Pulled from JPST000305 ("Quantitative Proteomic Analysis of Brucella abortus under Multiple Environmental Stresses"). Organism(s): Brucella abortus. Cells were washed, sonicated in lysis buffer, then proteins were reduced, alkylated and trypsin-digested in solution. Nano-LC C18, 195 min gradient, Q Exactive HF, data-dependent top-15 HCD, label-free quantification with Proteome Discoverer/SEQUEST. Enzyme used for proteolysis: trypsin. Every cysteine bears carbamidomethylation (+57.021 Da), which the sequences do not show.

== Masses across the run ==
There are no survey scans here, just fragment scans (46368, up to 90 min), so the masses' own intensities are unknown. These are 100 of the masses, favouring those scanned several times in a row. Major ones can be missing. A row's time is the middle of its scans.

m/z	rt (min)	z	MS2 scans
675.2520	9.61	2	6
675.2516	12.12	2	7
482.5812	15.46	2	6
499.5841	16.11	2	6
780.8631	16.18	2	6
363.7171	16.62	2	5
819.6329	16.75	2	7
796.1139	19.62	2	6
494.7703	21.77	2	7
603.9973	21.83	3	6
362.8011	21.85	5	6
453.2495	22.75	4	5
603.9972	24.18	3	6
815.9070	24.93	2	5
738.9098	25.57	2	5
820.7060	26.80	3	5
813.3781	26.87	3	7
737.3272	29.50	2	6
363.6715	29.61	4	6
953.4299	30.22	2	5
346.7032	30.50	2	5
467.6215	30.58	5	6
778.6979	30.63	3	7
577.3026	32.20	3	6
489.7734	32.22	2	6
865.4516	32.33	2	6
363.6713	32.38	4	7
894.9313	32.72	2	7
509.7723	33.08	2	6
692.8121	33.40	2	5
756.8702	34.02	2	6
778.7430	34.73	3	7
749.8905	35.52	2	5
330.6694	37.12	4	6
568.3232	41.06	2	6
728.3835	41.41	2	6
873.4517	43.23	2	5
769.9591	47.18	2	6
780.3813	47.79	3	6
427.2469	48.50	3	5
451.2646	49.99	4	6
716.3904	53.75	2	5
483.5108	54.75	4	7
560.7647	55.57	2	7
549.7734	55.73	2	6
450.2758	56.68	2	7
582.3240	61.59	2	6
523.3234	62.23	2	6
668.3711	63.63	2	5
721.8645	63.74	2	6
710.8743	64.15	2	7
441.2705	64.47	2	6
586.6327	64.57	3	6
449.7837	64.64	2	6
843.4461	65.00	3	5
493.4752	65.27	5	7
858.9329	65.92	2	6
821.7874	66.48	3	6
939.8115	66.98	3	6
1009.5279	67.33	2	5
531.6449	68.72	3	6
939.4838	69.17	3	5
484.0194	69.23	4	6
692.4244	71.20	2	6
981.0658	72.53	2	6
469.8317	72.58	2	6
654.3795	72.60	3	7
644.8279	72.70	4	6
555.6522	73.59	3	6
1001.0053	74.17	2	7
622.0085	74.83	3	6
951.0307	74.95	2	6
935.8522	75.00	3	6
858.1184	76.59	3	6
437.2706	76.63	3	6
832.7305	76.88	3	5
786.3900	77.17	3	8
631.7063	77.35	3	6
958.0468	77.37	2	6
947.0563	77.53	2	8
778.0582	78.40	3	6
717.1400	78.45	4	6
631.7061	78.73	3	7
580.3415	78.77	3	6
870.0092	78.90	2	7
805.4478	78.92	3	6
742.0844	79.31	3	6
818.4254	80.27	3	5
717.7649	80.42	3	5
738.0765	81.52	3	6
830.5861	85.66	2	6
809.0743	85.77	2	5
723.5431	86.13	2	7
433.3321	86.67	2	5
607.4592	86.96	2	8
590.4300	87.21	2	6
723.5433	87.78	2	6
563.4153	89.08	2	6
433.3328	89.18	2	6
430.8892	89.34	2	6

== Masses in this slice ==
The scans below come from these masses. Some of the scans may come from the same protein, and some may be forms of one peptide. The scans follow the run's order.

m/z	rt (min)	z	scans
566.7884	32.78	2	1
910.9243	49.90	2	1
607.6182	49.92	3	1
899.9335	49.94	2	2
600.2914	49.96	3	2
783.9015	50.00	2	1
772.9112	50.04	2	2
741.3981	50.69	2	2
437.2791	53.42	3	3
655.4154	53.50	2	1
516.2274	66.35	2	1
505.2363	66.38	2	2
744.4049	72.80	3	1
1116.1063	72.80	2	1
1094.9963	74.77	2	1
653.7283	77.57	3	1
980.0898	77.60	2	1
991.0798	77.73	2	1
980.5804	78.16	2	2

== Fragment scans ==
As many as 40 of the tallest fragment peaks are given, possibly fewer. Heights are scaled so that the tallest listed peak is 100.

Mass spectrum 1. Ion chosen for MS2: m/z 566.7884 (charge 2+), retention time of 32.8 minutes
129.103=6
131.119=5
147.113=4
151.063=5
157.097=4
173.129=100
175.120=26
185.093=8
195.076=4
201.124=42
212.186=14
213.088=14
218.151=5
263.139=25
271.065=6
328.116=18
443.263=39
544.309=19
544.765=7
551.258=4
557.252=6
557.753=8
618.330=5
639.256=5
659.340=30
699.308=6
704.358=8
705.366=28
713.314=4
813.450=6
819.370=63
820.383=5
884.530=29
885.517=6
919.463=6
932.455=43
Top hit: SILCDTPAGAK, confident, 99%
Source protein: Invasion associated locus B family protein (BruAb1_0488, Q57EQ1)
Annotated peaks:
mz,ion
147.113,y_1 +K
218.151,y_2 +A
443.263,y_5 +PAG
544.309,y_6 +T
659.340,y_7 +D
819.370,y_8 +C
932.455,y_9 +L
201.124,b_2 +SI
129.103,y_1-H2O
173.129,a_2

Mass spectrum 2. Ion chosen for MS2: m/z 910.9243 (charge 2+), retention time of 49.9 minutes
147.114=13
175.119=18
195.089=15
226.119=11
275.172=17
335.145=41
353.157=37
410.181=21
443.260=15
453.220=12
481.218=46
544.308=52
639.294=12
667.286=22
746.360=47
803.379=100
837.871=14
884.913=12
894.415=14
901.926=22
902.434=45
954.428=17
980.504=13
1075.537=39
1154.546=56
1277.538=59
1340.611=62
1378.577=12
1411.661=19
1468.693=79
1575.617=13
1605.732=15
Relative to scan 1, this peptide measures about 688.27 Da heavier. Recurring here: that scan's y_1, y_5 and y_6.
Top hit: SQHGAWSILCDTPAGAK plus a sodium ion in place of a proton (+21.982 Da), site not determined, fairly confident, 90%
Source protein: Invasion associated locus B family protein (BruAb1_0488, Q57EQ1)
Annotated peaks:
mz,ion
147.114,y_1 +K
275.172,y_3 +GA
443.260,y_5 +PA
544.308,y_6 +T
954.428,y_9 +LCD[+21.9819]
1154.546,y_11 +SI
1340.611,y_12 +W
1411.661,y_13 +A
1468.693,y_14 +G
1605.732,y_15 +H
803.379,y_15++
353.157,b_3 +SQH
410.181,b_4 +G
481.218,b_5 +A
667.286,b_6 +W
980.504,b_9 +SIL
1277.538,b_11 +CD[+21.9819]
1378.577,b_12 +T
837.871,b_16++
335.145,b_3-H2O
453.220,a_5
901.926,p-H2O++
195.089,internal-HG
226.119,internal-PAG
902.434,p-H2O++ 13C

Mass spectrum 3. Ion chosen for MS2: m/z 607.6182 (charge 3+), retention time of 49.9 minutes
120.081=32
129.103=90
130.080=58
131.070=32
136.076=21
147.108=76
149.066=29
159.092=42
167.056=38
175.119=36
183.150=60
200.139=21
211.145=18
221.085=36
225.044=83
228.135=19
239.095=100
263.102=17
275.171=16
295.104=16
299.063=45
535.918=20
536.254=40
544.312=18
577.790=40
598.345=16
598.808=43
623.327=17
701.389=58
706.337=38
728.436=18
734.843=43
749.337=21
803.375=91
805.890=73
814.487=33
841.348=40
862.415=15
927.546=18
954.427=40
Top hit: SQHGAWSILCDTPAGAK with a sodium ion in place of a proton (+21.982 Da); the site is not settled, tentative, 40%; or another sequence or form, tentative, 60%
Source protein: Invasion associated locus B family protein (BruAb1_0488, Q57EQ1), if the peptide is right
Annotated peaks:
mz,ion
275.171,y_3 +GAK
544.312,y_6 +TPA
841.348,y_8 +CD[+21.9819]
954.427,y_9 +L
706.337,y_13++
734.843,y_14++ +G
803.375,y_15++ +H
535.918,y_15+++
129.103,y_1-H2O
200.139,y_2-H2O
159.092,imm W

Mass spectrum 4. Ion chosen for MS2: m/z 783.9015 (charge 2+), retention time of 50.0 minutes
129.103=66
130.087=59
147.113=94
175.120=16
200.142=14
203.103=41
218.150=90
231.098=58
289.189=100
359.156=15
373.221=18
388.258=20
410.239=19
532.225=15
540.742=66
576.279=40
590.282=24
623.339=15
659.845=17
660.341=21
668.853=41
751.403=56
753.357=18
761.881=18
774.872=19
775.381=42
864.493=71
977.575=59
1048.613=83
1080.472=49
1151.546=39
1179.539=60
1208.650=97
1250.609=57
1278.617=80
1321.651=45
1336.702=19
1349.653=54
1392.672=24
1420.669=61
Top hit: unknown

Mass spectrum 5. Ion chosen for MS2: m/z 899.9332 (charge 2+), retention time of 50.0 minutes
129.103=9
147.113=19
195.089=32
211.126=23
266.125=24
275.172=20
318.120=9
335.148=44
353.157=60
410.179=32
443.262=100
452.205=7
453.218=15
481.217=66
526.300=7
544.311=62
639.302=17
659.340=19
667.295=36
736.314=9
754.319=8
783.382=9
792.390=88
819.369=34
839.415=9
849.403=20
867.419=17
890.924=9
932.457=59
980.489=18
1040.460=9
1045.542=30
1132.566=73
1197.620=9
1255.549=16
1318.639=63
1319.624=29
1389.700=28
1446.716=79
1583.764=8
Compared with scan 2, the neutral mass is about 21.98 Da lighter. The peaks in common include that scan's b_4, b_5, b_6, b_9, y_1, y_3, y_5 and y_6. Moved by the same mass: scan 2's b_11 to 1255.549, y_9 to 932.457, y_11 to 1132.566, y_12 to 1318.639, y_13 to 1389.700.
Top hit: SQHGAWSILCDTPAGAK, confident, 99%
Source protein: Invasion associated locus B family protein (BruAb1_0488, Q57EQ1)
Annotated peaks:
mz,ion
147.113,y_1 +K
275.172,y_3 +GA
443.262,y_5 +PA
544.311,y_6 +T
659.340,y_7 +D
819.369,y_8 +C
932.457,y_9 +L
1045.542,y_10 +I
1132.566,y_11 +S
1318.639,y_12 +W
1389.700,y_13 +A
1446.716,y_14 +G
1583.764,y_15 +H
792.390,y_15++
353.157,b_3 +SQH
410.179,b_4 +G
481.217,b_5 +A
667.295,b_6 +W
754.319,b_7 +S
867.419,b_8 +I
980.489,b_9 +L
1255.549,b_11 +CD
129.103,y_1-H2O
526.300,y_6-H2O
783.382,y_15-H2O++
335.148,b_3-H2O
736.314,b_7-H2O
849.403,b_8-H2O
453.218,a_5
639.302,a_6
839.415,a_8
890.924,p-H2O++
195.089,internal-HG
266.125,internal-QH
452.205,internal-HGAW

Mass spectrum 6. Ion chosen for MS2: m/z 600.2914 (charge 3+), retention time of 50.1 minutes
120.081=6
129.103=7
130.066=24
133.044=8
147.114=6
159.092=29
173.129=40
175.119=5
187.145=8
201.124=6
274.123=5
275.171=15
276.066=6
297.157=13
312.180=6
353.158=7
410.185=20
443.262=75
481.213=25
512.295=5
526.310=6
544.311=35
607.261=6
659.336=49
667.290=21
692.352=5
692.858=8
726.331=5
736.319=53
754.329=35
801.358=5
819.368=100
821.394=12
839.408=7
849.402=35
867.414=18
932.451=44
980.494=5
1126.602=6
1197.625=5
The same neutral mass as scan 5, in a different charge state and at about the same time. Recurring here: scan 5's b_9, y_1, y_3, y_5, y_6, y_7, y_8 and y_9.
Top hit: SQHGAWSILCDTPAGAK, confident, 99%
Source protein: Invasion associated locus B family protein (BruAb1_0488, Q57EQ1)
Annotated peaks:
mz,ion
147.114,y_1 +K
275.171,y_3 +GA
443.262,y_5 +PA
544.311,y_6 +T
659.336,y_7 +D
819.368,y_8 +C
932.451,y_9 +L
353.158,b_3 +SQH
410.185,b_4 +G
481.213,b_5 +A
667.290,b_6 +W
754.329,b_7 +S
867.414,b_8 +I
980.494,b_9 +L
129.103,y_1-H2O
201.124,y_2-NH3
801.358,y_8-H2O
736.319,b_7-H2O
849.402,b_8-H2O
726.331,a_7
274.123,internal-LC
276.066,internal-CD
297.157,internal-PAGA
133.044,imm C(cam)
159.092,imm W

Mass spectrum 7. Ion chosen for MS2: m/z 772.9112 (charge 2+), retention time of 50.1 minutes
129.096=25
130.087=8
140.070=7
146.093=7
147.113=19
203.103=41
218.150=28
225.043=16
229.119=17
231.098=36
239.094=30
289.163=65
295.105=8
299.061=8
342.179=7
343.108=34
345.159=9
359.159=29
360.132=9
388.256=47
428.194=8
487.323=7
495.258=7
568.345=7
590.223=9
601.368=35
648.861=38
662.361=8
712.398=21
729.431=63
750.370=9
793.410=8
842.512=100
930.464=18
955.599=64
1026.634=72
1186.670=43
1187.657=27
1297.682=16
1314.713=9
Top hit: TEQCALIQNVVAAK, confident, 99%
Source protein: Invasion associated locus B family protein (BruAb1_0488, Q57EQ1)
Annotated peaks:
mz,ion
147.113,y_1 +K
218.150,y_2 +A
388.256,y_4 +VA
487.323,y_5 +V
601.368,y_6 +N
729.431,y_7 +Q
842.512,y_8 +I
955.599,y_9 +L
1026.634,y_10 +A
1186.670,y_11 +C
1314.713,y_12 +Q
231.098,b_2 +TE
359.159,b_3 +Q
590.223,b_5 +CA
130.087,y_1-NH3
712.398,y_7-NH3
1297.682,y_12-NH3
203.103,a_2
342.179,internal-QNV
345.159,internal-CAL
360.132,internal-QCA

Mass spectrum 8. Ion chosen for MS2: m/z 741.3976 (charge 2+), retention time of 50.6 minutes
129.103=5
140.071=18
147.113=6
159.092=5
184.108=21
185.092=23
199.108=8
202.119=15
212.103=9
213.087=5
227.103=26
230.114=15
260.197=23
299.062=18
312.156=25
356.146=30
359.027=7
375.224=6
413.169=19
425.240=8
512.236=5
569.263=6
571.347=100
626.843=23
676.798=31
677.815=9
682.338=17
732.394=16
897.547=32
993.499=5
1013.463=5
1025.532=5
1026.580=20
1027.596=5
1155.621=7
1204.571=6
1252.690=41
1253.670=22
Top hit: QTPEEGVGIPVDLK, confident, 99%
Source protein: Invasion associated locus B family protein (BruAb1_0488, Q57EQ1)
Annotated peaks:
mz,ion
147.113,y_1 +K
260.197,y_2 +L
375.224,y_3 +D
571.347,y_5 +PV
897.547,y_9
1026.580,y_10 +E
1155.621,y_11 +E
1252.690,y_12 +P
626.843,y_12++
230.114,b_2 +QT
129.103,y_1-H2O
212.103,b_2-H2O
213.087,b_2-NH3
202.119,a_2
732.394,p-H2O++
199.108,internal-TP
227.103,internal-PE
312.156,internal-PVD
356.146,internal-PEE
413.169,internal-PEEG
425.240,internal-IPVD
512.236,internal-PEEGV

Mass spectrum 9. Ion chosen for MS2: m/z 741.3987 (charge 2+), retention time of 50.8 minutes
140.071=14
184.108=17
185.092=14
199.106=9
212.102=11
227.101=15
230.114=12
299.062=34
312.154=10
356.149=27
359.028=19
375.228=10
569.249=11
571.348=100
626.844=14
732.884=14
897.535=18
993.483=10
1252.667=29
Same precursor as scan 8 and at about the same time. Recurring here: that scan's b_2, y_3, y_5, y_9, y_12 and y_12++.
Top hit: QTPEEGVGIPVDLK, fairly confident, 85%; or another sequence or form, doubtful, 15%
Source protein: Invasion associated locus B family protein (BruAb1_0488, Q57EQ1)
Annotated peaks:
mz,ion
375.228,y_3 +DLK
571.348,y_5 +PV
897.535,y_9
1252.667,y_12 +PEE
626.844,y_12++
230.114,b_2 +QT
212.102,b_2-H2O
732.884,p-NH3++
227.101,internal-PE
312.154,internal-PVD

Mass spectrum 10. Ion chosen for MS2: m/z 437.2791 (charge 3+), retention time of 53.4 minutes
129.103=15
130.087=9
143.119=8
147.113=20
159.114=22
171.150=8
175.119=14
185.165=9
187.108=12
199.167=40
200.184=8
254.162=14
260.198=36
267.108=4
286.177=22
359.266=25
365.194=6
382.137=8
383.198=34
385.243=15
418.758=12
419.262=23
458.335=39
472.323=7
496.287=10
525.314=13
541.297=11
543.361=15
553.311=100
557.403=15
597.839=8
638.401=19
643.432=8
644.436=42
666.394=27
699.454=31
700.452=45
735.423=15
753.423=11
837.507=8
Top hit: RPELGLSVVVLK, confident, 99%
Source protein: Invasion associated locus B family protein (BruAb1_0488, Q57EQ1)
Annotated peaks:
mz,ion
147.113,y_1 +K
260.198,y_2 +L
359.266,y_3 +V
458.335,y_4 +V
557.403,y_5 +V
644.436,y_6 +S
385.243,y_11+++
254.162,b_2 +RP
496.287,b_4 +EL
553.311,b_5 +G
666.394,b_6 +L
753.423,b_7 +S
129.103,y_1-H2O
130.087,y_1-NH3
365.194,b_3-H2O
735.423,b_7-H2O
525.314,a_5
638.401,a_6
159.114,internal-SV-CO
187.108,internal-SV
286.177,internal-SVV

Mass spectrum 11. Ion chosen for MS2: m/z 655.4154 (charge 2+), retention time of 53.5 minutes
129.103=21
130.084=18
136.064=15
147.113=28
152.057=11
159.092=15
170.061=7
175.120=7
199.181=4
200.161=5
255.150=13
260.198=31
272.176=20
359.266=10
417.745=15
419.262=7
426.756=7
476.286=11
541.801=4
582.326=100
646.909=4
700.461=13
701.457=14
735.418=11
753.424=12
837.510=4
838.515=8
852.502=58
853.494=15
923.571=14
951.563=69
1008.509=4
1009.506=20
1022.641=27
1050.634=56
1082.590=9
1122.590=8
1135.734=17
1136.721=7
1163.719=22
The same neutral mass as scan 10, at another charge and at about the same time. Recurring here: scan 10's b_7, y_1, y_2 and y_3.
Top hit: RPELGLSVVVLK, fairly confident, 90%
Source protein: Invasion associated locus B family protein (BruAb1_0488, Q57EQ1)
Annotated peaks:
mz,ion
147.113,y_1 +K
260.198,y_2 +L
359.266,y_3 +V
753.424,b_7
852.502,b_8 +V
426.756,b_8++
951.563,b_9 +V
476.286,b_9++
1050.634,b_10 +V
1163.719,b_11 +L
129.103,y_1-H2O
735.418,b_7-H2O
417.745,b_8-H2O++
923.571,a_9
1022.641,a_10
646.909,p-NH3++

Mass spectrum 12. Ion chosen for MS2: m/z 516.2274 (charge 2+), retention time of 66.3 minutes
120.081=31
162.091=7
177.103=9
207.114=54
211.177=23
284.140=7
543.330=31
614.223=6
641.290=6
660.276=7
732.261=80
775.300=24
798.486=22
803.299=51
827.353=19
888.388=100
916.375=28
Top hit: GFGEGFDALP with a sodium ion in place of a proton (+21.982 Da) (unlocalised), fairly confident, 90%
Source protein: Invasion associated locus B family protein (BruAb1_0488, Q57EQ1)
Annotated peaks:
mz,ion
641.290,y_6
827.353,y_8 +GE
732.261,b_7
803.299,b_8 +A
916.375,b_9 +L
177.103,a_2
775.300,a_8
888.388,a_9
120.081,imm F

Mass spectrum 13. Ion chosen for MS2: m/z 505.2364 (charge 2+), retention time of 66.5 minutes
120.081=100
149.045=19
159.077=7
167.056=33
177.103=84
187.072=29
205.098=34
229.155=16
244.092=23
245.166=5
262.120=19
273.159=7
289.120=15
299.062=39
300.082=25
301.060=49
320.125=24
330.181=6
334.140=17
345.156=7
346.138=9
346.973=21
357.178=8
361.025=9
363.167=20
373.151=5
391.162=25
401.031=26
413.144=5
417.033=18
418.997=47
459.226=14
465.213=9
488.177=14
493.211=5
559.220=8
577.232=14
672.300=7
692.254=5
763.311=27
Top hit: GFGEGFDALP, tentative, 55%; or another sequence or form, tentative, 45%
Source protein: Invasion associated locus B family protein (BruAb1_0488, Q57EQ1), if the peptide is right
Annotated peaks:
mz,ion
229.155,y_2 +LP
205.098,b_2 +GF
262.120,b_3 +G
391.162,b_4 +E
373.151,b_4-H2O
577.232,b_6-H2O
692.254,b_7-H2O
763.311,b_8-H2O
177.103,a_2
363.167,a_4
244.092,internal-GEG
320.125,internal-GFD
334.140,internal-FGE
120.081,imm F

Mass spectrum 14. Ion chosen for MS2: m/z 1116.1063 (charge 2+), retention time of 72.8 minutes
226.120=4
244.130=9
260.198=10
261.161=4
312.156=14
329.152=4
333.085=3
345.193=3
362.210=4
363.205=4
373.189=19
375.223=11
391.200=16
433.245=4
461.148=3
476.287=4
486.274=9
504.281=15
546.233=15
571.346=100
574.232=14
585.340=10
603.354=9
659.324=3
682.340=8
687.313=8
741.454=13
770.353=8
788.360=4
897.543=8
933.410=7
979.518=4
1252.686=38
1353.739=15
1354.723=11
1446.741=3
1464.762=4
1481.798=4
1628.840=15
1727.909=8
Relative to scan 9, the neutral mass is about 749.42 Da heavier. Recurring here: scan 9's y_3, y_5, y_9 and y_12. Shifted by that mass: scan 9's b_2 to 979.518 (b_9 here).
Top hit: AATFIVFQTPEEGVGIPVDLK, confident, 99%
Source protein: Invasion associated locus B family protein (BruAb1_0488, Q57EQ1)
Annotated peaks:
mz,ion
260.198,y_2 +LK
375.223,y_3 +D
571.346,y_5 +PV
741.454,y_7 +GI
897.543,y_9 +GV
1252.686,y_12 +PEE
1353.739,y_13 +T
1481.798,y_14 +Q
1628.840,y_15 +F
1727.909,y_16 +V
244.130,b_3 +AAT
391.200,b_4 +F
504.281,b_5 +I
603.354,b_6 +V
979.518,b_9 +FQT
1464.762,y_14-NH3
226.120,b_3-H2O
373.189,b_4-H2O
486.274,b_5-H2O
585.340,b_6-H2O
363.205,a_4
476.287,a_5
261.161,internal-FI
312.156,internal-PVD
362.210,internal-TFI
433.245,internal-ATFI

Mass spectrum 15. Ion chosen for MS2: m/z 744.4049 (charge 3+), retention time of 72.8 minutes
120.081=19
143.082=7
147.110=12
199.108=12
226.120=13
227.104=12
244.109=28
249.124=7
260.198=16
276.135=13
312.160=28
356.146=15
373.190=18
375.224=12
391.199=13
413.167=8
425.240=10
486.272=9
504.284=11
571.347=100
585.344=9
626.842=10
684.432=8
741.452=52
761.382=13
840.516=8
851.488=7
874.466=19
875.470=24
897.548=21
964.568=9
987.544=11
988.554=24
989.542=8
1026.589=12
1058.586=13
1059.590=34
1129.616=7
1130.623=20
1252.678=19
Same neutral mass as scan 14, at another charge and at about the same time. Recurring here: that scan's b_4, b_5, y_2, y_3, y_5, y_7, y_9 and y_12.
Top hit: AATFIVFQTPEEGVGIPVDLK, confident, 99%
Source protein: Invasion associated locus B family protein (BruAb1_0488, Q57EQ1)
Annotated peaks:
mz,ion
147.110,y_1 +K
260.198,y_2 +L
375.224,y_3 +D
571.347,y_5 +PV
684.432,y_6 +I
741.452,y_7 +G
840.516,y_8 +V
897.548,y_9 +G
1026.589,y_10 +E
1252.678,y_12 +PE
626.842,y_12++
143.082,b_2 +AA
391.199,b_4 +TF
504.284,b_5 +I
226.120,b_3-H2O
373.190,b_4-H2O
486.272,b_5-H2O
585.344,b_6-H2O
199.108,internal-TP
227.104,internal-PE
249.124,internal-TF
276.135,internal-FQ
356.146,internal-PEE
413.167,internal-PEEG
425.240,internal-IPVD
120.081,imm F

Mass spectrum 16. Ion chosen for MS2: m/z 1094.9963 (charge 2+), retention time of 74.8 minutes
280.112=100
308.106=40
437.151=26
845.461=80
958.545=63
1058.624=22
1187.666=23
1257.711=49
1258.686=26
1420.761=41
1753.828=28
Top hit: CFEDGCYAEVILEDDLLK, fairly confident, 90%
Source protein: Invasion associated locus B family protein (BruAb1_0488, Q57EQ1)
Annotated peaks:
mz,ion
845.461,y_7
958.545,y_8 +I
1257.711,y_11 +AEV
1420.761,y_12 +Y
308.106,b_2 +CF
437.151,b_3 +E
280.112,a_2

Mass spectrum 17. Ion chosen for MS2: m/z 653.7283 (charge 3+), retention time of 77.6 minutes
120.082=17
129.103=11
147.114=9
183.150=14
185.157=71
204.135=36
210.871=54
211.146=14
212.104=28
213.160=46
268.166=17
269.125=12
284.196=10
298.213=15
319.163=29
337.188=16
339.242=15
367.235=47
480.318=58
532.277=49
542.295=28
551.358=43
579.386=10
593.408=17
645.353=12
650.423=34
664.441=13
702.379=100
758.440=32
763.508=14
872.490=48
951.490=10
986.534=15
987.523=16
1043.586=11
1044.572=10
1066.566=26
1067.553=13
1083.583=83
Top hit: VLAPLGVLLPNGLGLNVDGK, confident, 99%
Source protein: Invasion associated locus B family protein (BruAb1_0488, Q57EQ1)
Annotated peaks:
mz,ion
147.114,y_1 +K
204.135,y_2 +G
319.163,y_3 +D
532.277,y_5 +NV
645.353,y_6 +L
702.379,y_7 +G
872.490,y_9 +GL
986.534,y_10 +N
1083.583,y_11 +P
542.295,y_11++
213.160,b_2 +VL
284.196,b_3 +A
551.358,b_6 +PLG
650.423,b_7 +V
763.508,b_8 +L
129.103,y_1-H2O
1066.566,y_11-NH3
183.150,internal-PL-CO
211.146,internal-PL
212.104,internal-PN
268.166,internal-PLG
269.125,internal-PNG
367.235,internal-PLGV
480.318,internal-PLGVL
593.408,internal-PLGVLL

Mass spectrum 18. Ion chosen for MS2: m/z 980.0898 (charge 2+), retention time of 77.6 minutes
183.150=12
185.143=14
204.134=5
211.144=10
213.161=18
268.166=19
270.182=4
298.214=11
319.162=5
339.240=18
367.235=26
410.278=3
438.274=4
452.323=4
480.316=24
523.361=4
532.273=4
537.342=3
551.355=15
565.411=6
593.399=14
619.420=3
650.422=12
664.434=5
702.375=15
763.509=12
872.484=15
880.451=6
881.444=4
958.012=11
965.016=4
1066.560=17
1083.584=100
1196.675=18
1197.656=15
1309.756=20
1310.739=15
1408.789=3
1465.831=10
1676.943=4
Same neutral mass as scan 17, at another charge and at about the same time. The peaks in common include that scan's b_7, b_8, y_2, y_3, y_5, y_7, y_9 and y_11.
Top hit: VLAPLGVLLPNGLGLNVDGK, confident, 99%
Source protein: Invasion associated locus B family protein (BruAb1_0488, Q57EQ1)
Annotated peaks:
mz,ion
204.134,y_2 +GK
319.162,y_3 +D
532.273,y_5 +NV
702.375,y_7 +GL
872.484,y_9 +GL
1083.584,y_11 +PN
1196.675,y_12 +L
1309.756,y_13 +L
1408.789,y_14 +V
1465.831,y_15 +G
213.161,b_2 +VL
551.355,b_6
650.422,b_7 +V
763.509,b_8 +L
1066.560,y_11-NH3
523.361,a_6
183.150,internal-PL-CO
211.144,internal-PL
268.166,internal-PLG
270.182,internal-LGV
367.235,internal-PLGV
438.274,internal-LLPN
480.316,internal-PLGVL
593.399,internal-PLGVLL

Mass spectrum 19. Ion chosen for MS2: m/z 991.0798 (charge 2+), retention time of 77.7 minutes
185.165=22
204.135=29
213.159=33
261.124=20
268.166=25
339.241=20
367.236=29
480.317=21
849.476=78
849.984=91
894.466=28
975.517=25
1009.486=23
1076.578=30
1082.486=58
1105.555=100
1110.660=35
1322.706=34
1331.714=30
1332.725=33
Top hit: VLAPLGVLLPNGLGLNVDGK, carrying a sodium ion in place of a proton (+21.982 Da) at an undetermined site, tentative, 40%; or another sequence or form, tentative, 60%
Source protein: Invasion associated locus B family protein (BruAb1_0488, Q57EQ1), if the peptide is right
Annotated peaks:
mz,ion
204.135,y_2 +GK
894.466,y_9
1105.555,y_11 +PN
1331.714,y_13 +LL
849.476,y_17++
213.159,b_2 +VL
185.165,a_2
268.166,internal-PLG
480.317,internal-PLGVL
849.984,y_17++ 13C
1332.725,y_13 13C

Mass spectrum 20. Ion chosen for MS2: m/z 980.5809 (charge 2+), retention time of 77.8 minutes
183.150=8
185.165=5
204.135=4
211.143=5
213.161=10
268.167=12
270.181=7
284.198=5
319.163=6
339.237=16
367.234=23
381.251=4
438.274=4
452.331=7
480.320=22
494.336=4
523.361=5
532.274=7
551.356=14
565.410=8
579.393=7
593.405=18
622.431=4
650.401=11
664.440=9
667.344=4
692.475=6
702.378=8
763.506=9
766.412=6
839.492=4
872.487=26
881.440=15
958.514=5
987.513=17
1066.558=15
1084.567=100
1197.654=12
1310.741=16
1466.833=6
Compared with scan 18, this peptide measures about 0.98 Da heavier. Recurring here: that scan's b_2, b_6, b_8, y_2, y_3, y_5, y_7 and y_9. Shifted by that mass: that scan's y_11 to 1084.567, y_12 to 1197.654, y_13 to 1310.741, y_15 to 1466.833.
Top hit: VLAPLGVLLPN[+0.9840]GLGLNVDGK, confident, 99%
Source protein: Invasion associated locus B family protein (BruAb1_0488, Q57EQ1)
Annotated peaks:
mz,ion
204.135,y_2 +GK
319.163,y_3 +D
532.274,y_5 +NV
702.378,y_7 +GL
872.487,y_9 +GL
987.513,y_10 +N[+0.9840]
1084.567,y_11 +P
1197.654,y_12 +L
1310.741,y_13 +L
1466.833,y_15 +GV
213.161,b_2 +VL
284.198,b_3 +A
381.251,b_4 +P
494.336,b_5 +L
551.356,b_6 +G
763.506,b_8 +VL
1066.558,y_11-H2O
185.165,a_2
523.361,a_6
183.150,internal-PL-CO
211.143,internal-PL
268.167,internal-PLG
270.181,internal-LGV
367.234,internal-PLGV
480.320,internal-PLGVL
593.405,internal-PLGVLL

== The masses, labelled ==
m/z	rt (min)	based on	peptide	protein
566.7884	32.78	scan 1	SILCDTPAGAK	Invasion associated locus B family protein (Q57EQ1)
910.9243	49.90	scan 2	SQHGAWSILCDTPAGAK and a sodium ion in place of a proton (+21.982 Da), position not fixed by the fragments	Invasion associated locus B family protein (Q57EQ1)
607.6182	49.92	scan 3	SQHGAWSILCDTPAGAK with a sodium ion in place of a proton (+21.982 Da); the site is not settled (only a guess)	Invasion associated locus B family protein (Q57EQ1), if the peptide is right
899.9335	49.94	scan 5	SQHGAWSILCDTPAGAK	Invasion associated locus B family protein (Q57EQ1)
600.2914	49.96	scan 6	SQHGAWSILCDTPAGAK	Invasion associated locus B family protein (Q57EQ1)
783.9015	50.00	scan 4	not assigned	-
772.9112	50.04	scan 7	TEQCALIQNVVAAK	Invasion associated locus B family protein (Q57EQ1)
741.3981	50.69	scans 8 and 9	QTPEEGVGIPVDLK	Invasion associated locus B family protein (Q57EQ1)
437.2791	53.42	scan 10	RPELGLSVVVLK	Invasion associated locus B family protein (Q57EQ1)
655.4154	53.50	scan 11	RPELGLSVVVLK	Invasion associated locus B family protein (Q57EQ1)
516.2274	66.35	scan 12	GFGEGFDALP, carrying a sodium ion in place of a proton (+21.982 Da) at an undetermined site	Invasion associated locus B family protein (Q57EQ1)
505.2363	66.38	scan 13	GFGEGFDALP (uncertain)	Invasion associated locus B family protein (Q57EQ1), if the peptide is right
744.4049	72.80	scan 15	AATFIVFQTPEEGVGIPVDLK	Invasion associated locus B family protein (Q57EQ1)
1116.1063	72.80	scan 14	AATFIVFQTPEEGVGIPVDLK	Invasion associated locus B family protein (Q57EQ1)
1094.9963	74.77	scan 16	CFEDGCYAEVILEDDLLK	Invasion associated locus B family protein (Q57EQ1)
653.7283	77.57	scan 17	VLAPLGVLLPNGLGLNVDGK	Invasion associated locus B family protein (Q57EQ1)
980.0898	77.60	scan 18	VLAPLGVLLPNGLGLNVDGK	Invasion associated locus B family protein (Q57EQ1)
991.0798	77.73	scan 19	VLAPLGVLLPNGLGLNVDGK and a sodium ion in place of a proton (+21.982 Da), position not fixed by the fragments (only a guess)	Invasion associated locus B family protein (Q57EQ1), if the peptide is right
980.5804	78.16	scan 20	VLAPLGVLLPN[+0.9840]GLGLNVDGK	Invasion associated locus B family protein (Q57EQ1)

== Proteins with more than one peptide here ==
- Scans 1, 2, 5, 6, 7, 8, 9, 10, 11, 12, 14, 15, 16, 17, 18 and 20: 9 peptides of Invasion associated locus B family protein (BruAb1_0488, Q57EQ1). These scans cover residues 62-104, 115-134, 144-161 and 168-198 of its 198 residues. Scans 3, 13 and 19 may belong here too.